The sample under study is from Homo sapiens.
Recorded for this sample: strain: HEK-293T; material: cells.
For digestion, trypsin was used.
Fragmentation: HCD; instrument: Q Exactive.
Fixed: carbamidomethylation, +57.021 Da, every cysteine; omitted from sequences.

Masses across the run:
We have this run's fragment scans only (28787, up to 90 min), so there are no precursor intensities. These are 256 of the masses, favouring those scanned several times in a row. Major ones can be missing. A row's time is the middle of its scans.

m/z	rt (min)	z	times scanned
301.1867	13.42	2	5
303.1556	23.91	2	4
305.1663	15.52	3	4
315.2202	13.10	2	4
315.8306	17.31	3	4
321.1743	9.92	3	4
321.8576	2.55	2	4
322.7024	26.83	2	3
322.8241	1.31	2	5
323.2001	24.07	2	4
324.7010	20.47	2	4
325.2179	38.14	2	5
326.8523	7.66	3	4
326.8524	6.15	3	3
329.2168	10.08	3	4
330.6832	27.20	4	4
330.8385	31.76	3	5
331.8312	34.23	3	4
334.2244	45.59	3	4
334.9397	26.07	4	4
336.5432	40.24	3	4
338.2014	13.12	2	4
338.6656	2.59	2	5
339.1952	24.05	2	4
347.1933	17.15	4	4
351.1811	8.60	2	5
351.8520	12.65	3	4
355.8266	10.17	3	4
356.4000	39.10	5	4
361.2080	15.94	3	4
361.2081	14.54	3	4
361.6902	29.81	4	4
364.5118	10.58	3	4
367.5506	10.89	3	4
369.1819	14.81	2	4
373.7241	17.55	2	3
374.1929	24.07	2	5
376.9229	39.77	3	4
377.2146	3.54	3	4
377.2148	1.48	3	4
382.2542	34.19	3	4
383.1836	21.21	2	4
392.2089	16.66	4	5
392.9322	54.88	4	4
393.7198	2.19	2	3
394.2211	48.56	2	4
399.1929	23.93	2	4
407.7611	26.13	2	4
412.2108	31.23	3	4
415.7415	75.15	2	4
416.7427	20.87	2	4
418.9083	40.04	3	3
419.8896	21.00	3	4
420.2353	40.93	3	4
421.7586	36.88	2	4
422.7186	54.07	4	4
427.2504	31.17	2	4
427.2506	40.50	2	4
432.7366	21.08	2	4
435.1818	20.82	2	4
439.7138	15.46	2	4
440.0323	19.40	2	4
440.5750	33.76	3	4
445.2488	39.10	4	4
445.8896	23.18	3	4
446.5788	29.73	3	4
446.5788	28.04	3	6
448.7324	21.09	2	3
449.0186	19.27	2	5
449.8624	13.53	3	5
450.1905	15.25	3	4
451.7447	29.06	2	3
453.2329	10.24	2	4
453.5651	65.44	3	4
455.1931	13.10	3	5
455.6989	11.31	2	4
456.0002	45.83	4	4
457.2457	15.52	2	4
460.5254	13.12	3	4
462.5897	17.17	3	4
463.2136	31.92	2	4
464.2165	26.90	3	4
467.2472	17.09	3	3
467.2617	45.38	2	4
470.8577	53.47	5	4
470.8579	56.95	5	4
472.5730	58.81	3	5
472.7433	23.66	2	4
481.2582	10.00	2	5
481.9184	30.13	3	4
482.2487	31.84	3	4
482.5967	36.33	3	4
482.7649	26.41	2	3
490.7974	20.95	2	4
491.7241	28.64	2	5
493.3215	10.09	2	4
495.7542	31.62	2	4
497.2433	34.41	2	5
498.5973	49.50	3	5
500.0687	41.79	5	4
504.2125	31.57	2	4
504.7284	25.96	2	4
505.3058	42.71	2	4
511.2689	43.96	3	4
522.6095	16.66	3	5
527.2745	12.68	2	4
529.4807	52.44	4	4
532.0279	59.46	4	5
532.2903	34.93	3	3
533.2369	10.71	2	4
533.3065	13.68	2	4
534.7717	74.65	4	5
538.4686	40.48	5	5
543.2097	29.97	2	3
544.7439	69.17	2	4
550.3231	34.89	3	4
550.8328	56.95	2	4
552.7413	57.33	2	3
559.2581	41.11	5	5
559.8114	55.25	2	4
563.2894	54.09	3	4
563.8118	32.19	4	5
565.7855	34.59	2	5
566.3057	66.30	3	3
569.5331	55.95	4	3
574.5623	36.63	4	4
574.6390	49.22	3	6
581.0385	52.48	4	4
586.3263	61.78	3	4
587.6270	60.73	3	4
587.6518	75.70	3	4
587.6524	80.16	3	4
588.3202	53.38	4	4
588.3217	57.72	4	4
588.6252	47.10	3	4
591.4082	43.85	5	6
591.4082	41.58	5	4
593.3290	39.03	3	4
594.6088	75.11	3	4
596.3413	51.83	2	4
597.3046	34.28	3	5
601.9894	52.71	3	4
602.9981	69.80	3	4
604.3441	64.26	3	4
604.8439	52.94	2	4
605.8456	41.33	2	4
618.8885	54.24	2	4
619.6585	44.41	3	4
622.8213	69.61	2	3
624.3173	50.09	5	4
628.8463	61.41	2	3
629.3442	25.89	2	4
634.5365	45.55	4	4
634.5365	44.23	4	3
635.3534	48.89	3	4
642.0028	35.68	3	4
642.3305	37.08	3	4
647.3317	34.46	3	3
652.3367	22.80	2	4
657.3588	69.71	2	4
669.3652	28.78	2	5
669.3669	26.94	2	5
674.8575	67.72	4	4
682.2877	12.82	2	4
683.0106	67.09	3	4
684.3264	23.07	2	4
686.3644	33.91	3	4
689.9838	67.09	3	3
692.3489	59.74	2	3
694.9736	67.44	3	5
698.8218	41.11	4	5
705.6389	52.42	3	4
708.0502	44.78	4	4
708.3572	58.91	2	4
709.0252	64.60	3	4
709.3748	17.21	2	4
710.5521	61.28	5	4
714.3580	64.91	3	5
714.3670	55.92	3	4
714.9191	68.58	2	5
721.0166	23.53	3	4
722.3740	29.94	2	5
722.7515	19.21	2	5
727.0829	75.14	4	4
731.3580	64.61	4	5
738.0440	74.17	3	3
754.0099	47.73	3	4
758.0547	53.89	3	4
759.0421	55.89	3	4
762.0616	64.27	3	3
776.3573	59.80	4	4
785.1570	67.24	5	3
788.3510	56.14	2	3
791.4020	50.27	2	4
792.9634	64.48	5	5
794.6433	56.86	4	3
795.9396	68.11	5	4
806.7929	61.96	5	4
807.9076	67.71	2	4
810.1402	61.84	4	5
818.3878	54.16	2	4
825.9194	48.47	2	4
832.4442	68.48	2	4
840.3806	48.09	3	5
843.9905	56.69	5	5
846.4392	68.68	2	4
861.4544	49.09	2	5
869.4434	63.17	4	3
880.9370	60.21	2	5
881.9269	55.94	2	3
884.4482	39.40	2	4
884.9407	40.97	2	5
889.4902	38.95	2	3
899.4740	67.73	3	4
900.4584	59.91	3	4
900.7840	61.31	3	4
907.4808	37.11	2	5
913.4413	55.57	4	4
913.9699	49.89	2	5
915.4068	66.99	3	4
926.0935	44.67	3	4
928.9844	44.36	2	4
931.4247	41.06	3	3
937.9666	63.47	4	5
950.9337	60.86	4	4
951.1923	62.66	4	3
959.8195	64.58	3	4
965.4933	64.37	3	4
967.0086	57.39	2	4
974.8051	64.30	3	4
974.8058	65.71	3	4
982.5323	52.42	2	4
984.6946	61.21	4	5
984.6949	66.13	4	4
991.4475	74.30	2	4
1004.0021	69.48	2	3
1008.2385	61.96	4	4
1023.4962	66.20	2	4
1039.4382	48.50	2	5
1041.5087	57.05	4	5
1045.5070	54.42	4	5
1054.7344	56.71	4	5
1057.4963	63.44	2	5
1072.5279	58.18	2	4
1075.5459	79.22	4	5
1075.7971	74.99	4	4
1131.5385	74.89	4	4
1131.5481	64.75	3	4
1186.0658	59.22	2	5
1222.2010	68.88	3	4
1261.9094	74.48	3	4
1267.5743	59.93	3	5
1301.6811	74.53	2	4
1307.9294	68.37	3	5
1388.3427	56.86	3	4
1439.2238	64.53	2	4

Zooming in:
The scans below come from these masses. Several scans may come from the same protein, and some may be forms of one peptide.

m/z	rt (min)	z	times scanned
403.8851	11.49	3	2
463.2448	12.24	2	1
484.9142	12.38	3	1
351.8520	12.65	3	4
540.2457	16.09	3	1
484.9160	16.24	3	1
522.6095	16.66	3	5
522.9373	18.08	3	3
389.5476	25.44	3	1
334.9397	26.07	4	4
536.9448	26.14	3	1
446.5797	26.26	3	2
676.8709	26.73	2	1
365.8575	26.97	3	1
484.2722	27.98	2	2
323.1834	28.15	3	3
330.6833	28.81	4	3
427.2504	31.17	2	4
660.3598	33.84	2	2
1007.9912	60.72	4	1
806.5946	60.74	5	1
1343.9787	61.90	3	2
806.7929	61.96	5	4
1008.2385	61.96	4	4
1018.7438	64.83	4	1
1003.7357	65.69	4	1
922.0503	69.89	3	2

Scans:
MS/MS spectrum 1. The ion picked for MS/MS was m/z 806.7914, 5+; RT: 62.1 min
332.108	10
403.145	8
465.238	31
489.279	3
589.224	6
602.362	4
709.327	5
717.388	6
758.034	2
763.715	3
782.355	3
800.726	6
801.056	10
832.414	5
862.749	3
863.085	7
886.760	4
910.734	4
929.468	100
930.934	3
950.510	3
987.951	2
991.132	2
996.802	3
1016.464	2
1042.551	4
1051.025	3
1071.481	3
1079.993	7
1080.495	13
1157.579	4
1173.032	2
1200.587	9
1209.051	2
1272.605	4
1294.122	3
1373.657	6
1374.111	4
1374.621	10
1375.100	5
Suggested sequence: LKPPVHYN[+0.9840]GPSKAGYVDFENGQWATDDIPDDLNSIR
Assignment confidence: likely
Source protein: Double-stranded RNA-specific adenosine deaminase (ADAR, P55265), if the peptide is right
Marked peaks: internal TDD (332.11), internal ATDD (403.15), y8(2+) (465.24), y4 (489.28), y5 (602.36), internal PPVHYN[+0.9840] (709.33), y6 (717.39), b21(3+) (758.03), b22(3+) (800.73), b22(3+) isotope (801.06), y7 (832.41), b23(3+) (862.75), b23(3+) isotope (863.09), y8 (929.47), b8 (950.51), b27(3+) (996.80), y9 (1042.55), b19(2+) (1051.03), y10 (1157.58), b22(2+) (1200.59), y11 (1272.61), y12 (1373.66)

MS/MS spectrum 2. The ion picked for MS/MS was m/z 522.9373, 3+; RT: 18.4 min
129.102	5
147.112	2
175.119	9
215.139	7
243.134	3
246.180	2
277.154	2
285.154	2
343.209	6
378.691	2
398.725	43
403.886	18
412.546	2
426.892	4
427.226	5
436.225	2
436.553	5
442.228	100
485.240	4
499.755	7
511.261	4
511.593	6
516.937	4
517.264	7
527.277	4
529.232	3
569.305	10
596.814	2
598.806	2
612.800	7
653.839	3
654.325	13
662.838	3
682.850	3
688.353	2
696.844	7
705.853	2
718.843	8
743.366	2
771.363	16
Suggested sequence: LEN[+0.9840]RQEARPEPAR
Assignment confidence: probable
Source protein: Double-stranded RNA-specific adenosine deaminase (ADAR, P55265)
Marked peaks: y1 (175.12), a2 (215.14), b2 (243.13), y5(2+) (285.15), y3 (343.21), y7(2+) (398.73), y10(3+) (403.89), y11(3+) (442.23), y12(3+) (485.24), b8(2+) (499.76), p-H2O(3+) (516.94), p-NH3(3+) (517.26), y9(2+) (527.28), y5 (569.31), y10-NH3(2+) (596.81), b10(2+) (612.80), y11-H2O(2+) (653.84), y11-NH3(2+) (654.33), y11(2+) (662.84), b12(2+) (696.84), y12-NH3(2+) (718.84), a6 (743.37), b6 (771.36)

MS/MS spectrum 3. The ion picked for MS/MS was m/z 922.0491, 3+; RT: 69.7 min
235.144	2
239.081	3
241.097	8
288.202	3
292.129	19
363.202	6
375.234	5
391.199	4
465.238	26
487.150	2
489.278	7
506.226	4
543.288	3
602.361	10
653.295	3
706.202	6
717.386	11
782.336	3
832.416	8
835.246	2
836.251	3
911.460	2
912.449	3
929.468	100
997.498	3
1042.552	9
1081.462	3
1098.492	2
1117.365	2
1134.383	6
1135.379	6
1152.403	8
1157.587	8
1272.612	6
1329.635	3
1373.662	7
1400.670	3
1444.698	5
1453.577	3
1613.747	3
Suggested sequence: AGYVDFENGQWATDDIPDDLNSIR with an iron(III) ion in place of three protons (+52.911 Da); the site is not settled
Assignment confidence: probable
Source protein: Double-stranded RNA-specific adenosine deaminase (ADAR, P55265)
Marked peaks: y2 (288.20), b3 (292.13), a4 (363.20), y3 (375.23), b4 (391.20), y8(2+) (465.24), y4 (489.28), b5 (506.23), y5 (602.36), b6 (653.30), y6 (717.39), y7 (832.42), b7 (835.25), y8-H2O (911.46), y8-NH3 (912.45), y8 (929.47), y9 (1042.55), b10 (1134.38), b10 isotope (1135.38), y10 (1157.59), y11 (1272.61), y12 (1373.66), y13 (1444.70), y14-NH3 (1613.75)

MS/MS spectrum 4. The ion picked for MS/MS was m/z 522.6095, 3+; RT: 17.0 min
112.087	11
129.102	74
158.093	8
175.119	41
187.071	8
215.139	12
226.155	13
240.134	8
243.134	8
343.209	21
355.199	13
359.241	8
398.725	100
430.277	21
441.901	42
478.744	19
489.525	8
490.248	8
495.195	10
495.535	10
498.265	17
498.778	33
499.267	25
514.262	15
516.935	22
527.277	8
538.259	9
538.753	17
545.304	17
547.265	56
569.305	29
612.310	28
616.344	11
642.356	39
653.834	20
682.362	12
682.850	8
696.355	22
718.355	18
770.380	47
Compared with scan 2, the neutral mass is about 0.98 Da lighter. Shared peaks include scan 2's b2, y1, y3, y5, y7(2+) and y9(2+). Shifted by that mass, divided by the ion's charge: scan 2's b6 to 770.38, b8(2+) to 499.27, b10(2+) to 612.31, b12(2+) to 696.36, y11(3+) to 441.90.
Suggested sequence: LENRQEARPEPAR
Assignment confidence: confident
Source protein: Double-stranded RNA-specific adenosine deaminase (ADAR, P55265)
Marked peaks: immonium R-NH3 (112.09), y1-NH3 (158.09), y1 (175.12), a2 (215.14), b2 (243.13), y3 (343.21), y7(2+) (398.73), y11(3+) (441.90), b8(2+) (499.27), p-NH3(3+) (516.94), y9(2+) (527.28), y5 (569.31), b10(2+) (612.31), y11-NH3(2+) (653.83), b12(2+) (696.36), y12-NH3(2+) (718.36), b6 (770.38)

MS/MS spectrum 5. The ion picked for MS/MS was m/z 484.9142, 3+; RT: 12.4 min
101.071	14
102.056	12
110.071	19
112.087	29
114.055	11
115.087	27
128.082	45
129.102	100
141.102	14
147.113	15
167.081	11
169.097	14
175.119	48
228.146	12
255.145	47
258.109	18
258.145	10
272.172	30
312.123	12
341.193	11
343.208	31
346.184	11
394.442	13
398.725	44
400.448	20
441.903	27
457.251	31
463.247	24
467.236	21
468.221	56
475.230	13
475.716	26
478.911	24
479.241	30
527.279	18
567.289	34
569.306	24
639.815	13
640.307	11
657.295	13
Relative to scan 4, the neutral mass is about 113.09 Da lighter. Recurring here: that scan's y1, y3, y5, y7(2+), y9(2+) and y11(3+). Shifted by that mass, divided by the ion's charge: scan 4's b6 to 657.30 (b5 here), b12(2+) to 639.82 (b11(2+) here).
Suggested sequence: ENRQEARPEPAR
Assignment confidence: confident
Source protein: Double-stranded RNA-specific adenosine deaminase (ADAR, P55265)
Marked peaks: immonium Q (101.07), a1 (102.06), immonium R-NH3 (112.09), y1 (175.12), y2-H2O (228.15), y3 (343.21), y7(2+) (398.73), y11(3+) (441.90), y8(2+) (463.25), p-H2O(3+) (478.91), p-NH3(3+) (479.24), y9(2+) (527.28), y5 (569.31), b11(2+) (639.82), b5 (657.30)

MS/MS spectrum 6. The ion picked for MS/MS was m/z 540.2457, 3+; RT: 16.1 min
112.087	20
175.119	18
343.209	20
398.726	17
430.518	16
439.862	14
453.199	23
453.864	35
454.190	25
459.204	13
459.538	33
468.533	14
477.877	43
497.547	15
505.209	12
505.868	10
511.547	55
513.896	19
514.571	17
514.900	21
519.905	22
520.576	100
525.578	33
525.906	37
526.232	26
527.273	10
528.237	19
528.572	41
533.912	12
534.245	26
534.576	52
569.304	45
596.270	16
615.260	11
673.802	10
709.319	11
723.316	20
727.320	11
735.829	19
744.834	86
Suggested sequence: no reliable match

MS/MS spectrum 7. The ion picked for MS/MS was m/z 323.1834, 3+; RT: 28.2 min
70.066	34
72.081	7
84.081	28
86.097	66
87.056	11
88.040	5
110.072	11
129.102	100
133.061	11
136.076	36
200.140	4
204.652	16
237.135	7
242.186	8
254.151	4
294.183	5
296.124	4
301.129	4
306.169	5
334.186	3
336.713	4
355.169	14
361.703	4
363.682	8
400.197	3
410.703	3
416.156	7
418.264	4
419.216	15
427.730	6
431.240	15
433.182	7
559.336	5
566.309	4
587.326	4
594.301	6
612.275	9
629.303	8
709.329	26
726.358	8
Suggested sequence: LKPPVHYN
Assignment confidence: confident
Source protein: Double-stranded RNA-specific adenosine deaminase (ADAR, P55265)
Marked peaks: immonium P (70.07), immonium V (72.08), immonium K-NH3 (84.08), immonium L/I (86.10), immonium N (87.06), immonium H (110.07), y1 (133.06), immonium Y (136.08), internal VH (237.14), b2 (242.19), internal PPV (294.18), y2 (296.12), internal HY (301.13), internal PVH (334.19), b6(2+) (336.71), y6-NH3(2+) (355.17), y6(2+) (363.68), internal VHY (400.20), y3-NH3 (416.16), y7-NH3(2+) (419.22), y7(2+) (427.73), internal PPVH (431.24), y3 (433.18), internal PPVHY (594.30), y5-NH3 (612.28), y5 (629.30), y6-NH3 (709.33), y6 (726.36)

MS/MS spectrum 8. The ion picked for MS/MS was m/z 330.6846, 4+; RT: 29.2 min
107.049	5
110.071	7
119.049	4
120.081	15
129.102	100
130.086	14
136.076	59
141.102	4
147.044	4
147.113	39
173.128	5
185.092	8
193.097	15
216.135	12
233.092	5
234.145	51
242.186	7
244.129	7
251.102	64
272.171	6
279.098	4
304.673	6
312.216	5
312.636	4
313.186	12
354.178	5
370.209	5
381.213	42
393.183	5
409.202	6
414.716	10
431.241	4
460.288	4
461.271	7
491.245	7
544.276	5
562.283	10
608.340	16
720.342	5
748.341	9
Suggested sequence: LKPPVHYN[-17.0265]GPSK
Assignment confidence: unlikely
Source protein: Double-stranded RNA-specific adenosine deaminase (ADAR, P55265), if the peptide is right
Marked peaks: immonium H (110.07), y1-H2O (129.10), y1-NH3 (130.09), immonium Y (136.08), y1 (147.11), y2-H2O (216.14), y2 (234.15), b2 (242.19), y3-H2O (313.19), y4-H2O (370.21), y7(2+) (393.18), internal PPVH (431.24), y9(2+) (491.25)

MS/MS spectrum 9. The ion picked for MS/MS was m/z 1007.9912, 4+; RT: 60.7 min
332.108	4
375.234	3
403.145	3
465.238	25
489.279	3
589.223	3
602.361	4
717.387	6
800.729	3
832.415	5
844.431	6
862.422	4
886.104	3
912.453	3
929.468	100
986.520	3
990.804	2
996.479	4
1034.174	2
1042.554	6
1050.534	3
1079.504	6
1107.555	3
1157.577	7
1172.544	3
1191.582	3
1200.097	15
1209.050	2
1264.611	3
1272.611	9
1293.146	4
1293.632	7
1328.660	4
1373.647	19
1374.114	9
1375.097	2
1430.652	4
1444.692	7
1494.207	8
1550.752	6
Against scan 3, this peptide measures about 1264.81 Da heavier. The peaks in common include that scan's y7, y8, y8(2+), y9, y10, y11, y12 and y13.
Suggested sequence: LKPPVHYNGPSKAGYVDFENGQWATDDIPDDLNSIR
Assignment confidence: probable
Source protein: Double-stranded RNA-specific adenosine deaminase (ADAR, P55265)
Marked peaks: internal TDD (332.11), y3 (375.23), internal ATDD (403.15), y8(2+) (465.24), y4 (489.28), y5 (602.36), y6 (717.39), y7 (832.42), b23(3+) (862.42), b24(3+) (886.10), y8-NH3 (912.45), y8 (929.47), b27(3+) (996.48), b28(3+) (1034.17), y9 (1042.55), b19(2+) (1050.53), b20(2+) (1107.56), y10 (1157.58), b22-NH3(2+) (1191.58), b22(2+) (1200.10), y11 (1272.61), b23(2+) (1293.15), b24(2+) (1328.66), y12 (1373.65), y13 (1444.69), b27(2+) (1494.21), b28(2+) (1550.75)

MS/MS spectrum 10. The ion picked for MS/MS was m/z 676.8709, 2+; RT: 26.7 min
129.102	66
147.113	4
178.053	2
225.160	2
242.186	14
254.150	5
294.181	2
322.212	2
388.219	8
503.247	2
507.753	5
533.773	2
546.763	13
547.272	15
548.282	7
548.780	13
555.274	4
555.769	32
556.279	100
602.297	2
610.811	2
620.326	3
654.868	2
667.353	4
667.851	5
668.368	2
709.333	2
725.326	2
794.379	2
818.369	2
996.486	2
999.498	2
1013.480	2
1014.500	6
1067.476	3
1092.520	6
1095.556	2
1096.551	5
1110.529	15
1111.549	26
Against scan 7, the neutral mass is about 385.20 Da heavier. Recurring here: scan 7's b2. Shifted by that mass, divided by the ion's charge: that scan's y5 to 1014.50 (y9 here), y6 to 1111.55 (y10 here), y6(2+) to 556.28 (y10(2+) here), y7(2+) to 620.33 (y11(2+) here).
Suggested sequence: LKPPVH[+15.9949]YNGPSK
Assignment confidence: likely
Source protein: Double-stranded RNA-specific adenosine deaminase (ADAR, P55265), if the peptide is right
Marked peaks: y1-H2O (129.10), y1 (147.11), b2-NH3 (225.16), b2 (242.19), internal PPV (294.18), b3-NH3 (322.21), y4 (388.22), y9(2+) (507.75), y10-H2O(2+) (547.27), y10(2+) (556.28), y11(2+) (620.33), y9-H2O (996.49), y9 (1014.50), y10 (1111.55)

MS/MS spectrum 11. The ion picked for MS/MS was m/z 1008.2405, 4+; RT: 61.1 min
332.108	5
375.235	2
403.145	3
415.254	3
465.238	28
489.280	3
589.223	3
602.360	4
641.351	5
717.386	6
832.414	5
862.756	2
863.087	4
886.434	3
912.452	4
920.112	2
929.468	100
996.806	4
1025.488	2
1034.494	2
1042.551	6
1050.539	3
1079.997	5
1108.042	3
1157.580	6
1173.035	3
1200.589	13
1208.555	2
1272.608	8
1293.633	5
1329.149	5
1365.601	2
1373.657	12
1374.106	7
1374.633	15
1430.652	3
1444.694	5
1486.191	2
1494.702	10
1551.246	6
Against scan 9, this peptide measures about 1.00 Da heavier. The peaks in common include scan 9's y7, y8, y8(2+), y9, y10, y11, y12 and y13. Moved by the same mass, divided by the ion's charge: that scan's b20(2+) to 1108.04, b22(2+) to 1200.59, b23(2+) to 1293.63, b23(3+) to 862.76, b24(2+) to 1329.15.
Suggested sequence: LKPPVHYNGPSKAGYVDFEN[+0.9840]GQWATDDIPDDLNSIR
Assignment confidence: possible
Next best: LKPPVHYN[+0.9840]GPSKAGYVDFENGQWATDDIPDDLNSIR, unlikely
The fragments leave the site open.
Source protein: Double-stranded RNA-specific adenosine deaminase (ADAR, P55265), if the peptide is right
Marked peaks, assuming the first: internal TDD (332.11), y3 (375.24), internal ATDD (403.15), y8(2+) (465.24), y4 (489.28), y5 (602.36), y6 (717.39), y7 (832.41), b23(3+) (862.76), b23(3+) isotope (863.09), b24(3+) (886.43), y8-NH3 (912.45), b25(3+) (920.11), y8 (929.47), b27(3+) (996.81), b28(3+) (1034.49), y9 (1042.55), b19(2+) (1050.54), b20(2+) (1108.04), y10 (1157.58), b22(2+) (1200.59), y11 (1272.61), b23(2+) (1293.63), b24(2+) (1329.15), y12 (1373.66), y13 (1444.69), b27-NH3(2+) (1486.19), b27(2+) (1494.70), b28(2+) (1551.25)

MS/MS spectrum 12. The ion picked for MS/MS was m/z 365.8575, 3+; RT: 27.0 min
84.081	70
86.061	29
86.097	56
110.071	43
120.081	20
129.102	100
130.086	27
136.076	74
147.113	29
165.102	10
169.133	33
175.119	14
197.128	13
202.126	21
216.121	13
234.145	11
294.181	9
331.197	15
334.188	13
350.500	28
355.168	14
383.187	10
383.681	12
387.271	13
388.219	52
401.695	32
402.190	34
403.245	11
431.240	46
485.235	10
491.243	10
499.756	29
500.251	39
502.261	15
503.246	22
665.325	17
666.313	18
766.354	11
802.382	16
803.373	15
Suggested sequence: PPVHYNGPSK
Assignment confidence: confident
Source protein: Double-stranded RNA-specific adenosine deaminase (ADAR, P55265)
Marked peaks: immonium K-NH3 (84.08), immonium H (110.07), y1-H2O (129.10), y1-NH3 (130.09), immonium Y (136.08), y1 (147.11), internal PV-CO (169.13), internal PV (197.13), b4(2+) (216.12), y2 (234.15), b3 (294.18), y3 (331.20), internal PVH (334.19), b7(2+) (383.19), y4 (388.22), y7(2+) (401.70), a4 (403.25), b4 (431.24), y5-NH3 (485.24), y9-NH3(2+) (491.24), y9(2+) (499.76), y5 (502.26), y6 (665.33), y7 (802.38)

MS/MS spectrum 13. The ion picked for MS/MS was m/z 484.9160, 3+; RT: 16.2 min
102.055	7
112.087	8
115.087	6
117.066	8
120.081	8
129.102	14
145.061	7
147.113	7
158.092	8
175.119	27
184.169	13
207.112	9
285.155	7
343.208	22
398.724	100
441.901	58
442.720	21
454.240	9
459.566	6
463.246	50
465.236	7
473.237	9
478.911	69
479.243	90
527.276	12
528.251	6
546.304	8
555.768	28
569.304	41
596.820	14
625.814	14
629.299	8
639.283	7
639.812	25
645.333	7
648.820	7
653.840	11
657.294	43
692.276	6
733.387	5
Same precursor as scan 5, but 4 min later. Recurring here: that scan's b11(2+), y1, y3, y5, y7(2+), y8(2+), y9(2+) and y11(3+).
Suggested sequence: ENRQEARPEPAR
Assignment confidence: confident
Source protein: Double-stranded RNA-specific adenosine deaminase (ADAR, P55265)
Marked peaks: a1 (102.06), immonium R-NH3 (112.09), y1-NH3 (158.09), y1 (175.12), y5(2+) (285.16), y3 (343.21), y7(2+) (398.72), y11(3+) (441.90), b7(2+) (442.72), y4-H2O (454.24), y8(2+) (463.25), p-H2O(3+) (478.91), p-NH3(3+) (479.24), y9(2+) (527.28), b4 (528.25), b9(2+) (555.77), y5 (569.30), a5 (629.30), b5-H2O (639.28), b11(2+) (639.81), y11-NH3(2+) (653.84), b5 (657.29)

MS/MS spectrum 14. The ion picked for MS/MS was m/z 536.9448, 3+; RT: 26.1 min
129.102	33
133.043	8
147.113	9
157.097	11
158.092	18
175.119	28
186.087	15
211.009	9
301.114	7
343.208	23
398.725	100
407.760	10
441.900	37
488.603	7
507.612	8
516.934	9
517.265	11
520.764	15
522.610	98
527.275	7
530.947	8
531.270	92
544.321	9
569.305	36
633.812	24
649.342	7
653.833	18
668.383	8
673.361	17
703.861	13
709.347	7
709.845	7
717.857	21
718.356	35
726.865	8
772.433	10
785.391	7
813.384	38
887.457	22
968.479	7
Against scan 4, this peptide measures about 43.01 Da heavier. Recurring here: that scan's y1, y3, y5, y7(2+), y9(2+) and y11(3+). Moved by the same mass, divided by the ion's charge: scan 4's b6 to 813.38, b8(2+) to 520.76, b10(2+) to 633.81, b12(2+) to 717.86.
Suggested sequence: [+43.0058]-LENRQEARPEPAR
Assignment confidence: probable
Source protein: Double-stranded RNA-specific adenosine deaminase (ADAR, P55265)
Marked peaks: a1 (129.10), b1 (157.10), y1-NH3 (158.09), y1 (175.12), y3 (343.21), y7(2+) (398.73), y11(3+) (441.90), b8(2+) (520.76), y9(2+) (527.28), p-NH3(3+) (531.27), y5 (569.31), b10(2+) (633.81), y11-NH3(2+) (653.83), b12-NH3(2+) (709.35), b12-NH3(2+) isotope (709.85), b12(2+) (717.86), y12-NH3(2+) (718.36), y12(2+) (726.87), a6 (785.39), b6 (813.38)

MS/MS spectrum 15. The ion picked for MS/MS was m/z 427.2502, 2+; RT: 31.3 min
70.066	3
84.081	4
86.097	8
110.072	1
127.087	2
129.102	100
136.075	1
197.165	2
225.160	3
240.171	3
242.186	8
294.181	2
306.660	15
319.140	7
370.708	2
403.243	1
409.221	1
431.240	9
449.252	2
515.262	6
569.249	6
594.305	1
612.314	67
Compared with scan 7, the neutral mass is about 114.04 Da lighter. Recurring here: scan 7's b2. Moved by the same mass, divided by the ion's charge: scan 7's y3 to 319.14 (y2 here), y5 to 515.26 (y4 here), y6 to 612.31 (y5 here), y6(2+) to 306.66 (y5(2+) here), y7(2+) to 370.71 (y6(2+) here).
Suggested sequence: LKPPVHY
Assignment confidence: confident
Source protein: Double-stranded RNA-specific adenosine deaminase (ADAR, P55265)
Marked peaks: immonium P (70.07), immonium K-NH3 (84.08), immonium L/I (86.10), immonium H (110.07), immonium Y (136.08), b2-NH3 (225.16), b2 (242.19), internal PPV (294.18), y5(2+) (306.66), y2 (319.14), y6(2+) (370.71), internal PPVH (431.24), y4 (515.26), y5 (612.31)

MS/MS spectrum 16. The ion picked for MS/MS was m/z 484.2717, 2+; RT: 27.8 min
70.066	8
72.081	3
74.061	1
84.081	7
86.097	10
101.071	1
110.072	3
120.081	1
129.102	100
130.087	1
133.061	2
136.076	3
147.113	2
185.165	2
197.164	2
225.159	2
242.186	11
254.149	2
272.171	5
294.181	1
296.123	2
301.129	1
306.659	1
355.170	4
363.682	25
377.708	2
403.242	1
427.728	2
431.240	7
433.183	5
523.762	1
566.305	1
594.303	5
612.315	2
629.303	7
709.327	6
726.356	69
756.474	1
The same neutral mass as scan 7, in a different charge state and at about the same time. Recurring here: scan 7's b2, y1, y2, y3, y5, y6, y6(2+) and y7(2+).
Suggested sequence: LKPPVHYN
Assignment confidence: confident
Source protein: Double-stranded RNA-specific adenosine deaminase (ADAR, P55265)
Marked peaks: immonium P (70.07), immonium V (72.08), immonium K-NH3 (84.08), immonium L/I (86.10), immonium H (110.07), y1 (133.06), immonium Y (136.08), b2-NH3 (225.16), b2 (242.19), internal PPV (294.18), y2 (296.12), internal HY (301.13), y6-NH3(2+) (355.17), y6(2+) (363.68), y7(2+) (427.73), internal PPVH (431.24), y3 (433.18), internal PPVHY (594.30), y5 (629.30), y6-NH3 (709.33), y6 (726.36)

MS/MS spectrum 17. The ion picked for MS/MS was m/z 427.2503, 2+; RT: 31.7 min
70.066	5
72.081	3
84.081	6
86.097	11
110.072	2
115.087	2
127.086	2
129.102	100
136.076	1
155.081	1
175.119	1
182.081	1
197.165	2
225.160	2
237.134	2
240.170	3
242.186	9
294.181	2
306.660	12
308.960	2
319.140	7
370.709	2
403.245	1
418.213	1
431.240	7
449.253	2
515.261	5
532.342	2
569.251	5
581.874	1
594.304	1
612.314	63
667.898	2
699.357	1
Same precursor as scan 15 and at about the same time. Recurring here: that scan's b2, y2, y4, y5, y5(2+) and y6(2+).
Suggested sequence: LKPPVHY
Assignment confidence: confident
Source protein: Double-stranded RNA-specific adenosine deaminase (ADAR, P55265)
Marked peaks: immonium P (70.07), immonium V (72.08), immonium K-NH3 (84.08), immonium L/I (86.10), immonium H (110.07), immonium Y (136.08), y1 (182.08), b2-NH3 (225.16), internal VH (237.13), b2 (242.19), internal PPV (294.18), y5(2+) (306.66), y2 (319.14), y6(2+) (370.71), y3 (418.21), internal PPVH (431.24), y4 (515.26), y5 (612.31)

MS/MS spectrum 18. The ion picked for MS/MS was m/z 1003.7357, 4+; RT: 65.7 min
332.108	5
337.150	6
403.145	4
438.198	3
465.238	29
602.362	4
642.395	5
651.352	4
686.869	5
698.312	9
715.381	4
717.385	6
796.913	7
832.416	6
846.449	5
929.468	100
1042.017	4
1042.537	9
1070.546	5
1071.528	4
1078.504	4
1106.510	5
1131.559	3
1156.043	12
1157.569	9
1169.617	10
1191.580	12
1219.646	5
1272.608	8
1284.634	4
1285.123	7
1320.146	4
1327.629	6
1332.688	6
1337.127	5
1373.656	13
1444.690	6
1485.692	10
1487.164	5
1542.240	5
Suggested sequence: LKPPVHYN[-17.0265]GPSKAGYVDFENGQWATDDIPDDLNSIR
Assignment confidence: unlikely
Source protein: Double-stranded RNA-specific adenosine deaminase (ADAR, P55265), if the peptide is right
Marked peaks: internal TDD (332.11), internal ATDD (403.15), y8(2+) (465.24), y5 (602.36), b12(2+) (651.35), b13(2+) (686.87), b14(2+) (715.38), y6 (717.39), b15(2+) (796.91), y7 (832.42), b16(2+) (846.45), y8 (929.47), b19(2+) (1042.02), y10 (1157.57), b22(2+) (1191.58), y11 (1272.61), b23(2+) (1284.63), b24(2+) (1320.15), y12 (1373.66), y13 (1444.69), b27(2+) (1485.69), b28(2+) (1542.24)

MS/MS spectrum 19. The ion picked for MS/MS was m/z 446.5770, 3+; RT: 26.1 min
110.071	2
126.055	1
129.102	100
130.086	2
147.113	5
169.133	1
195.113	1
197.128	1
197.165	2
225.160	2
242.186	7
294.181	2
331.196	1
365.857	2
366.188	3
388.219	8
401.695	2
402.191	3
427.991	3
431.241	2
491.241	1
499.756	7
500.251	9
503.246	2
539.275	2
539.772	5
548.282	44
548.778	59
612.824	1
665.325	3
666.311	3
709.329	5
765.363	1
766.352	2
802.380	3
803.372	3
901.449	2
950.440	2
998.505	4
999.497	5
Compared with scan 12, this peptide measures about 242.16 Da heavier. The peaks in common include that scan's y1, y3 and y4.
Suggested sequence: LKPPVHYN[+0.9840]GPSK
Assignment confidence: confident
Source protein: Double-stranded RNA-specific adenosine deaminase (ADAR, P55265)
Marked peaks: immonium H (110.07), y1-H2O (129.10), y1-NH3 (130.09), y1 (147.11), b2-NH3 (225.16), b2 (242.19), internal PPV (294.18), y3 (331.20), y10(3+) (366.19), y4 (388.22), y7(2+) (402.19), internal PPVH (431.24), y9-H2O(2+) (491.24), y9(2+) (500.25), y5 (503.25), y10-H2O(2+) (539.77), y10(2+) (548.78), y11(2+) (612.82), y6 (666.31), internal PPVHYN[+0.9840] (709.33), y7 (803.37), y9 (999.50)

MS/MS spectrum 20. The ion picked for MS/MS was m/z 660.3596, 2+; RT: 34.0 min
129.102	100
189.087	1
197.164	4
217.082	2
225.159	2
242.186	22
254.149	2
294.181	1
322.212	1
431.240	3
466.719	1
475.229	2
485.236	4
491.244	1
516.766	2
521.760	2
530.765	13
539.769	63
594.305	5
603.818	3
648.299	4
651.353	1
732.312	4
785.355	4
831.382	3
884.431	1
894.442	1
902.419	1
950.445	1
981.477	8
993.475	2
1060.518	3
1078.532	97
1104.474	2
Compared with scan 19, this peptide measures about 18.00 Da lighter. The peaks in common include that scan's b2. Moved by the same mass, divided by the ion's charge: scan 19's y5 to 485.24, y6 to 648.30, y7 to 785.36, y9 to 981.48, y9(2+) to 491.24.
Suggested sequence: LKPPVHYN[-17.0265]GPSK
Assignment confidence: likely
Source protein: Double-stranded RNA-specific adenosine deaminase (ADAR, P55265), if the peptide is right
Marked peaks: y1-H2O (129.10), b2-NH3 (225.16), b2 (242.19), internal PPV (294.18), b3-NH3 (322.21), internal PPVH (431.24), y5 (485.24), y9(2+) (491.24), y10-H2O(2+) (530.77), y10(2+) (539.77), internal PPVHY (594.31), y11(2+) (603.82), y6 (648.30), p-H2O(2+) (651.35), y7 (785.36), y8 (884.43), y9 (981.48), y10-H2O (1060.52), y10 (1078.53)

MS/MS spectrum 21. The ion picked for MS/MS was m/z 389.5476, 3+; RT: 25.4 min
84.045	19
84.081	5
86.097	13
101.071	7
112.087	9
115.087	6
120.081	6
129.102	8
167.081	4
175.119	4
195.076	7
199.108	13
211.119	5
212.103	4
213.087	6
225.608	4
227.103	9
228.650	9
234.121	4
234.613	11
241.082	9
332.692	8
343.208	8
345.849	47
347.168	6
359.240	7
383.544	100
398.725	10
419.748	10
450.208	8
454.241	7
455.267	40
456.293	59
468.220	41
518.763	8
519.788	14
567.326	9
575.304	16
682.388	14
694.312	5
Suggested sequence: QEARPEPARL
Assignment confidence: confident
Source protein: Double-stranded RNA-specific adenosine deaminase (ADAR, P55265)
Marked peaks: immonium E-H2O (84.05), immonium L/I (86.10), a1 (101.07), immonium R-NH3 (112.09), internal PE-CO (199.11), internal PE (227.10), y4(2+) (228.65), b4-H2O(2+) (234.12), b4-NH3(2+) (234.61), b2-NH3 (241.08), y6-H2O(2+) (332.69), b6-H2O(2+) (347.17), y3 (359.24), p-H2O(3+) (383.54), y7(2+) (419.75), internal EARP (454.24), y8(2+) (455.27), y4 (456.29), b4-NH3 (468.22), y9(2+) (519.79), y5-H2O (567.33), y6 (682.39), b6-NH3 (694.31)

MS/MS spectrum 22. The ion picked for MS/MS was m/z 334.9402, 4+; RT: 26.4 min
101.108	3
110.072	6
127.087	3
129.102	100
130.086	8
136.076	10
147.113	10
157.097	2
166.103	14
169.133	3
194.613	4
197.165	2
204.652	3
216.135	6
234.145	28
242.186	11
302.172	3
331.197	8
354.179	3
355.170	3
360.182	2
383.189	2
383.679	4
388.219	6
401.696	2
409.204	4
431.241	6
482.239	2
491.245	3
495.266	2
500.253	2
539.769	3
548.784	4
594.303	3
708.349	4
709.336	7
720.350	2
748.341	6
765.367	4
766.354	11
Relative to scan 19, this peptide measures about 0.98 Da lighter. Recurring here: scan 19's b2, y1, y3 and y4. Moved by the same mass, divided by the ion's charge: that scan's y7(2+) to 401.70.
Suggested sequence: LKPPVHYNGPSK
Assignment confidence: confident
Source protein: Double-stranded RNA-specific adenosine deaminase (ADAR, P55265)
Marked peaks: immonium K (101.11), immonium H (110.07), y1-H2O (129.10), y1-NH3 (130.09), immonium Y (136.08), y1 (147.11), y3-H2O(2+) (157.10), y3(2+) (166.10), y4(2+) (194.61), y2-H2O (216.14), y2 (234.15), b2 (242.19), y3 (331.20), y4 (388.22), y7(2+) (401.70), internal PPVH (431.24), y9-NH3(2+) (491.25), b9-NH3(2+) (495.27), y10-NH3(2+) (539.77), internal PPVHY (594.30), internal PPVHYN (708.35)

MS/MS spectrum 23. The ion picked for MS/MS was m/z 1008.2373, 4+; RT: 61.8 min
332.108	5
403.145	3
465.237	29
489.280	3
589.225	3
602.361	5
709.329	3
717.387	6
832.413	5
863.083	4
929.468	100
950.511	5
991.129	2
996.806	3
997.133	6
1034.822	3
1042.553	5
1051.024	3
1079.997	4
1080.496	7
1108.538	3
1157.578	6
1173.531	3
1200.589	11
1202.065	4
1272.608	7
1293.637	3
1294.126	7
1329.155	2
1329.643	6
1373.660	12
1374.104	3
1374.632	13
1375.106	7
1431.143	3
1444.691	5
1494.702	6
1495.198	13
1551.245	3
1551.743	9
Against scan 9, the neutral mass is about 0.98 Da heavier. Shared peaks include scan 9's y7, y8, y8(2+), y9, y10, y11, y12 and y13. Shifted by that mass, divided by the ion's charge: scan 9's b19(2+) to 1051.02, b22(2+) to 1200.59, b23(2+) to 1293.64, b24(2+) to 1329.16, b27(2+) to 1494.70.
Suggested sequence: LKPPVHYN[+0.9840]GPSKAGYVDFENGQWATDDIPDDLNSIR
Assignment confidence: likely
Source protein: Double-stranded RNA-specific adenosine deaminase (ADAR, P55265), if the peptide is right
Marked peaks: internal TDD (332.11), internal ATDD (403.15), y8(2+) (465.24), y4 (489.28), y5 (602.36), internal PPVHYN[+0.9840] (709.33), y6 (717.39), y7 (832.41), y8 (929.47), b8 (950.51), b27(3+) (996.81), b27(3+) isotope (997.13), y9 (1042.55), b19(2+) (1051.02), y10 (1157.58), b22(2+) (1200.59), y11 (1272.61), b23(2+) (1293.64), b24(2+) (1329.16), y12 (1373.66), y13 (1444.69), b27(2+) (1494.70), b27(2+) isotope (1495.20), b28(2+) (1551.25), b28(2+) isotope (1551.74)

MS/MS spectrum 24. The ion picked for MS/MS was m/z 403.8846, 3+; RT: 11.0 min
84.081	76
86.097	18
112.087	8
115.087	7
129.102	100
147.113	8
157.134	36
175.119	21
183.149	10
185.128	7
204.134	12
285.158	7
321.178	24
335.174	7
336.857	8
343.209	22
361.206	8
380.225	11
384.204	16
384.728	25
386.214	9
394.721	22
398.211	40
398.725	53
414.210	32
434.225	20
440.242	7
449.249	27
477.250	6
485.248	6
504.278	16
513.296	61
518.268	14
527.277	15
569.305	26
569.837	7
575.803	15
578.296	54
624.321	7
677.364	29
Relative to scan 5, the neutral mass is about 243.09 Da lighter. Recurring here: scan 5's y1, y3, y5, y7(2+) and y9(2+). Moved by the same mass, divided by the ion's charge: that scan's b5 to 414.21 (b3 here), b11(2+) to 518.27 (b9(2+) here).
Suggested sequence: RQEARPEPAR
Assignment confidence: confident
Source protein: Double-stranded RNA-specific adenosine deaminase (ADAR, P55265)
Marked peaks: immonium R-NH3 (112.09), y1 (175.12), y5(2+) (285.16), b5(2+) (321.18), y3 (343.21), a3 (386.21), p-NH3(3+) (398.21), y7(2+) (398.73), b3 (414.21), b7(2+) (434.23), b4 (485.25), b9(2+) (518.27), y9(2+) (527.28), y5 (569.31), b5-NH3 (624.32)

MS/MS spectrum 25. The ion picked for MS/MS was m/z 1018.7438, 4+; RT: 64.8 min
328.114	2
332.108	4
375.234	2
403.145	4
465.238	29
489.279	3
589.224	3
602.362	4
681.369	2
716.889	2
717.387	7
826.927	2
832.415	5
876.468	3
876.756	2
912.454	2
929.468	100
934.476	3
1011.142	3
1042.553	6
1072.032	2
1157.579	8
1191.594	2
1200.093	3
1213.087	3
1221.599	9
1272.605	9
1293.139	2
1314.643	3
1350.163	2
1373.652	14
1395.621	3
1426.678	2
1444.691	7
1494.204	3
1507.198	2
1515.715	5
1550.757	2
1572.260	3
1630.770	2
Suggested sequence: LKPPVHYNGPSK[+43.0058]AGYVDFENGQWATDDIPDDLNSIR
Assignment confidence: unlikely
Next best: LK[+43.0058]PPVHYNGPSKAGYVDFENGQWATDDIPDDLNSIR, unlikely
The fragments leave the site open.
Source protein: Double-stranded RNA-specific adenosine deaminase (ADAR, P55265), if the peptide is right
Marked peaks, assuming the first: internal PDD (328.11), internal TDD (332.11), y3 (375.23), internal ATDD (403.15), y8(2+) (465.24), y4 (489.28), y5 (602.36), b12(2+) (681.37), b13(2+) (716.89), y6 (717.39), b15(2+) (826.93), y7 (832.42), b16(2+) (876.47), b23(3+) (876.76), y8 (929.47), y9 (1042.55), b19(2+) (1072.03), y10 (1157.58), b22-NH3(2+) (1213.09), b22(2+) (1221.60), y11 (1272.61), b23(2+) (1314.64), b24(2+) (1350.16), y12 (1373.65), y13-H2O (1426.68), y13 (1444.69), b27-NH3(2+) (1507.20), b27(2+) (1515.72), b28(2+) (1572.26), y14 (1630.77)

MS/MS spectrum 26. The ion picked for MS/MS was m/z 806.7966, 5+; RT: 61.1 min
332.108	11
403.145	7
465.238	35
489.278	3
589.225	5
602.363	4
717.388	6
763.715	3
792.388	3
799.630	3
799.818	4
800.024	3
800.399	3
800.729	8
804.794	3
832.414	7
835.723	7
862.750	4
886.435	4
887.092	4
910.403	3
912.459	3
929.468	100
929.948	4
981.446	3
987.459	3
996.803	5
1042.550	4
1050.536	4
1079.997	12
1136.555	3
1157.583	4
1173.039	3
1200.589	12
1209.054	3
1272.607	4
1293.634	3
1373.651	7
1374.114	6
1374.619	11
Relative to scan 9, the neutral mass is about 1.01 Da heavier. The peaks in common include scan 9's y6, y7, y8, y8(2+), y9, y10, y11 and y12. Moved by the same mass, divided by the ion's charge: that scan's b22(2+) to 1200.59, b23(2+) to 1293.63, b23(3+) to 862.75, b24(3+) to 886.44, b27(3+) to 996.80.
Suggested sequence: LKPPVHYNGPSKAGYVDFEN[+0.9840]GQWATDDIPDDLNSIR
Assignment confidence: possible
Next best: LKPPVHYN[+0.9840]GPSKAGYVDFENGQWATDDIPDDLNSIR, unlikely; LKPPVHYNGPSKAGYVDFENGQWATDDIPDDLNSIR isolated at M+1, unlikely
Source protein: Double-stranded RNA-specific adenosine deaminase (ADAR, P55265), if the peptide is right
Marked peaks, assuming the first: internal TDD (332.11), internal ATDD (403.15), y8(2+) (465.24), y4 (489.28), y5 (602.36), y6 (717.39), b22(3+) (800.73), y7 (832.41), b23(3+) (862.75), b24(3+) (886.44), y8 (929.47), b27(3+) (996.80), y9 (1042.55), b19(2+) (1050.54), b21(2+) (1136.56), y10 (1157.58), b22(2+) (1200.59), y11 (1272.61), b23(2+) (1293.63), y12 (1373.65)

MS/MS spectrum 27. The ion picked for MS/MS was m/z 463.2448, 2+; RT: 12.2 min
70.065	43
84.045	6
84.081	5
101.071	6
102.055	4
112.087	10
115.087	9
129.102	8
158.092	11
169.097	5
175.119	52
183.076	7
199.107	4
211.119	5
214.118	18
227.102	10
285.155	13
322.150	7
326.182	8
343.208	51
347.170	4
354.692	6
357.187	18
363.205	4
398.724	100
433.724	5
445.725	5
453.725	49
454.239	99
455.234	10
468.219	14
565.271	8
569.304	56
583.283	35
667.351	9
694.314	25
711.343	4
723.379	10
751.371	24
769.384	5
Compared with scan 24, the neutral mass is about 284.16 Da lighter. Recurring here: that scan's y1, y3, y5, y5(2+) and y7(2+).
Suggested sequence: EARPEPAR
Assignment confidence: confident
Source protein: Double-stranded RNA-specific adenosine deaminase (ADAR, P55265)
Marked peaks: immonium P (70.07), immonium E-H2O (84.05), a1 (102.06), immonium R-NH3 (112.09), y1-NH3 (158.09), internal PA (169.10), y1 (175.12), b2-H2O (183.08), internal PE-CO (199.11), internal PE (227.10), y5(2+) (285.16), y3-NH3 (326.18), y3 (343.21), y6-NH3(2+) (354.69), b3 (357.19), y6(2+) (363.21), y7(2+) (398.72), b4 (454.24), b5-H2O (565.27), y5 (569.30), b5 (583.28), a7 (723.38), b7 (751.37)

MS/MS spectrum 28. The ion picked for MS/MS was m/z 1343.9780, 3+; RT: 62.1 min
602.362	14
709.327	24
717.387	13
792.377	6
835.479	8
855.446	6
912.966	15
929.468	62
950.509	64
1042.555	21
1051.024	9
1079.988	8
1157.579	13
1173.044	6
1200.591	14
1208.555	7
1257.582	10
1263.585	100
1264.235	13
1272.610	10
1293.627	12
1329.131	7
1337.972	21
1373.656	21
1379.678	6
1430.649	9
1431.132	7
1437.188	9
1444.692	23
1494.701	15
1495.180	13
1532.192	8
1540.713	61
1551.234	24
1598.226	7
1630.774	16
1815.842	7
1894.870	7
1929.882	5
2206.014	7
Compared with scan 9, this peptide measures about 0.98 Da heavier. The peaks in common include scan 9's y5, y6, y8, y9, y10, y11, y12 and y13. Moved by the same mass, divided by the ion's charge: scan 9's b19(2+) to 1051.02, b22(2+) to 1200.59, b23(2+) to 1293.63, b24(2+) to 1329.13, b27(2+) to 1494.70.
Suggested sequence: LKPPVHYN[+0.9840]GPSKAGYVDFENGQWATDDIPDDLNSIR
Assignment confidence: probable
Source protein: Double-stranded RNA-specific adenosine deaminase (ADAR, P55265)
Marked peaks: y5 (602.36), internal PPVHYN[+0.9840] (709.33), y6 (717.39), b7 (835.48), b16(2+) (855.45), b17(2+) (912.97), y8 (929.47), b8 (950.51), y9 (1042.56), b19(2+) (1051.02), y10 (1157.58), b22(2+) (1200.59), y34(3+) (1263.59), y11 (1272.61), b23(2+) (1293.63), b24(2+) (1329.13), p-H2O(3+) (1337.97), y12 (1373.66), b25(2+) (1379.68), b26(2+) (1437.19), y13 (1444.69), b27(2+) (1494.70), y28-NH3(2+) (1532.19), y28(2+) (1540.71), b28(2+) (1551.23), y29(2+) (1598.23), y14 (1630.77), y16 (1815.84), y34(2+) (1894.87), y17 (1929.88), y19 (2206.01)

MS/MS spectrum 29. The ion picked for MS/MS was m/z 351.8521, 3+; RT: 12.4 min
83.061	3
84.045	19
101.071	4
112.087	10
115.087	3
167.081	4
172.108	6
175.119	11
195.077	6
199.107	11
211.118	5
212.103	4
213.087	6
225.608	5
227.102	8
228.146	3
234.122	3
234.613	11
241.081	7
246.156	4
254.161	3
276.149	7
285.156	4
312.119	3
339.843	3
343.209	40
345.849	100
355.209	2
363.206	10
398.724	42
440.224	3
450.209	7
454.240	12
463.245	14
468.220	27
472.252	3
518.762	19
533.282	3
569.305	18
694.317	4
Relative to scan 21, the neutral mass is about 113.09 Da lighter. Shifted by that mass, divided by the ion's charge: scan 21's y3 to 246.16 (y2 here), y4 to 343.21 (y3 here), y4(2+) to 172.11 (y3(2+) here), y6 to 569.31 (y5 here), y7(2+) to 363.21 (y6(2+) here).
Suggested sequence: QEARPEPAR
Assignment confidence: confident
Source protein: Double-stranded RNA-specific adenosine deaminase (ADAR, P55265)
Marked peaks: immonium E-H2O (84.05), a1 (101.07), immonium R-NH3 (112.09), y3(2+) (172.11), y1 (175.12), internal PE-CO (199.11), internal PE (227.10), y2-H2O (228.15), b4-H2O(2+) (234.12), b4-NH3(2+) (234.61), b2-NH3 (241.08), y2 (246.16), internal RP (254.16), y5-H2O(2+) (276.15), y5(2+) (285.16), b3-NH3 (312.12), y3 (343.21), p-H2O(3+) (345.85), y6(2+) (363.21), y7(2+) (398.72), b8(2+) (440.22), y4-H2O (454.24), y8(2+) (463.25), b4-NH3 (468.22), y4 (472.25), y5 (569.31), b6-NH3 (694.32)

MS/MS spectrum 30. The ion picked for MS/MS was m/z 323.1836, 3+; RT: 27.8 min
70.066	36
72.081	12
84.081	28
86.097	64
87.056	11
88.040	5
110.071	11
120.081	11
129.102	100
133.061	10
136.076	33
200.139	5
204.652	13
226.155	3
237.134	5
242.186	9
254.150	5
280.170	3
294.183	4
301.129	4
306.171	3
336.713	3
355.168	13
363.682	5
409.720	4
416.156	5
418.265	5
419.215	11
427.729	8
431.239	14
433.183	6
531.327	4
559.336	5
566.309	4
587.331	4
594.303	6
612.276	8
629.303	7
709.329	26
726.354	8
The same neutral mass as scan 16, in a different charge state and at about the same time. Recurring here: scan 16's b2, y1, y3, y5, y6, y6(2+) and y7(2+).
Suggested sequence: LKPPVHYN
Assignment confidence: confident
Source protein: Double-stranded RNA-specific adenosine deaminase (ADAR, P55265)
Marked peaks: immonium P (70.07), immonium V (72.08), immonium K-NH3 (84.08), immonium L/I (86.10), immonium N (87.06), immonium H (110.07), y1 (133.06), immonium Y (136.08), internal KP (226.16), internal VH (237.13), b2 (242.19), internal PPV (294.18), internal HY (301.13), b6(2+) (336.71), y6-NH3(2+) (355.17), y6(2+) (363.68), y3-NH3 (416.16), y7-NH3(2+) (419.22), y7(2+) (427.73), internal PPVH (431.24), y3 (433.18), internal PPVHY (594.30), y5-NH3 (612.28), y5 (629.30), y6-NH3 (709.33), y6 (726.35)

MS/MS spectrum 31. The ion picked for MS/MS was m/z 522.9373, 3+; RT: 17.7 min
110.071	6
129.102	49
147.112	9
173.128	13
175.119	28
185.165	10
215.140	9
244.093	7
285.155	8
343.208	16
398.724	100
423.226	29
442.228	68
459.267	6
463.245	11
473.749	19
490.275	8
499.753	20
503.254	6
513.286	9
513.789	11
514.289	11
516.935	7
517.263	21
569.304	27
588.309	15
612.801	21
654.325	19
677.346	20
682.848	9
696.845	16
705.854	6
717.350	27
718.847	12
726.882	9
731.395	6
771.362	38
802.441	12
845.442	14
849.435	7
The same precursor as scan 2. A modification may sit on another residue here, which would move the fragments between the two sites. The peaks in common include scan 2's b10(2+), b12(2+), y1, y3, y5, y5(2+), y7(2+) and y11(3+).
Suggested sequence: LENRQ[+0.9840]EARPEPAR
Assignment confidence: possible
Next best: LEN[+0.9840]RQEARPEPAR, possible
The fragments leave the site open.
Source protein: Double-stranded RNA-specific adenosine deaminase (ADAR, P55265)
Marked peaks, assuming the first: y1 (175.12), a2 (215.14), internal EN (244.09), y5(2+) (285.16), y3 (343.21), y7(2+) (398.72), y11(3+) (442.23), y8(2+) (463.25), b8(2+) (499.75), p-H2O(3+) (516.94), p-NH3(3+) (517.26), y5 (569.30), b10(2+) (612.80), y11-NH3(2+) (654.33), b12(2+) (696.85), y12-NH3(2+) (718.85), b6 (771.36)

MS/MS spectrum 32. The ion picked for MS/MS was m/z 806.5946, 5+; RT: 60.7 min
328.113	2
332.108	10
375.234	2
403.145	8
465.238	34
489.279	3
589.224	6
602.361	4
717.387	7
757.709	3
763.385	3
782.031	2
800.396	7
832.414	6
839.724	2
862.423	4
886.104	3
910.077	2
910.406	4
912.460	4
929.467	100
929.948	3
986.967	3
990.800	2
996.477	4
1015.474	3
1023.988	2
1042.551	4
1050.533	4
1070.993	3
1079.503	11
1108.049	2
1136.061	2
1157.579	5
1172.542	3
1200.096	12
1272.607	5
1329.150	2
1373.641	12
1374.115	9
The same neutral mass as scan 9, at another charge and at about the same time. The peaks in common include that scan's y6, y7, y8, y8(2+), y9, y10, y11 and y12.
Suggested sequence: LKPPVHYNGPSKAGYVDFENGQWATDDIPDDLNSIR
Assignment confidence: probable
Source protein: Double-stranded RNA-specific adenosine deaminase (ADAR, P55265)
Marked peaks: internal PDD (328.11), internal TDD (332.11), y3 (375.23), internal ATDD (403.15), y8(2+) (465.24), y4 (489.28), y5 (602.36), y6 (717.39), b21(3+) (757.71), b22(3+) (800.40), y7 (832.41), b23(3+) (862.42), b24(3+) (886.10), y8 (929.47), b27(3+) (996.48), y9 (1042.55), b19(2+) (1050.53), b21(2+) (1136.06), y10 (1157.58), b22(2+) (1200.10), y11 (1272.61), y12 (1373.64)

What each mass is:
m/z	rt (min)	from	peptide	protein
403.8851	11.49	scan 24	RQEARPEPAR	ADAR
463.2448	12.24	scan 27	EARPEPAR	ADAR
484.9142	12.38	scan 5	ENRQEARPEPAR	ADAR
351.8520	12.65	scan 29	QEARPEPAR	ADAR
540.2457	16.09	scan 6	no label	-
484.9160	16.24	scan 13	ENRQEARPEPAR	ADAR
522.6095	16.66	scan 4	LENRQEARPEPAR	ADAR
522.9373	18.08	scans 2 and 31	LEN[+0.9840]RQEARPEPAR	ADAR
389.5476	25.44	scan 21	QEARPEPARL	ADAR
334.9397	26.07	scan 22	LKPPVHYNGPSK	ADAR
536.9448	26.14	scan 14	[+43.0058]-LENRQEARPEPAR	ADAR
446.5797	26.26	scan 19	LKPPVHYN[+0.9840]GPSK	ADAR
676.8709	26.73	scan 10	LKPPVH[+15.9949]YNGPSK (uncertain)	ADAR, if the peptide is right
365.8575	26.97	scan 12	PPVHYNGPSK	ADAR
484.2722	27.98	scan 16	LKPPVHYN	ADAR
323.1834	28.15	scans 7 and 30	LKPPVHYN	ADAR
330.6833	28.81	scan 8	LKPPVHYN[-17.0265]GPSK (only a guess)	ADAR, if the peptide is right
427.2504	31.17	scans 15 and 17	LKPPVHY	ADAR
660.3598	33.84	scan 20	LKPPVHYN[-17.0265]GPSK (uncertain)	ADAR, if the peptide is right
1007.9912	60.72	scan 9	LKPPVHYNGPSKAGYVDFENGQWATDDIPDDLNSIR	ADAR
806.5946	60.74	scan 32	LKPPVHYNGPSKAGYVDFENGQWATDDIPDDLNSIR	ADAR
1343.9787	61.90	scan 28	LKPPVHYN[+0.9840]GPSKAGYVDFENGQWATDDIPDDLNSIR	ADAR
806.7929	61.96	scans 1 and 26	LKPPVHYN[+0.9840]GPSKAGYVDFENGQWATDDIPDDLNSIR (uncertain)	ADAR, if the peptide is right
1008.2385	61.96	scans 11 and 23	LKPPVHYN[+0.9840]GPSKAGYVDFENGQWATDDIPDDLNSIR (uncertain)	ADAR, if the peptide is right
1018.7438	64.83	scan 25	LKPPVHYNGPSK[+43.0058]AGYVDFENGQWATDDIPDDLNSIR (only a guess)	ADAR, if the peptide is right
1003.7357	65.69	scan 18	LKPPVHYN[-17.0265]GPSKAGYVDFENGQWATDDIPDDLNSIR (only a guess)	ADAR, if the peptide is right
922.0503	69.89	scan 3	AGYVDFENGQWATDDIPDDLNSIR and an iron(III) ion in place of three protons (+52.911 Da), position not fixed by the fragments	ADAR

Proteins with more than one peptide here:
- Scans 2, 3, 4, 5, 7, 9, 12, 13, 14, 15, 16, 17, 19, 21, 22, 24, 27, 28, 29, 30, 31 and 32: 12 peptides of Double-stranded RNA-specific adenosine deaminase (ADAR, P55265). These scans cover residues 419-467 of its 1226 residues. Scans 1, 8, 10, 11, 18, 20, 23, 25 and 26 may belong here too.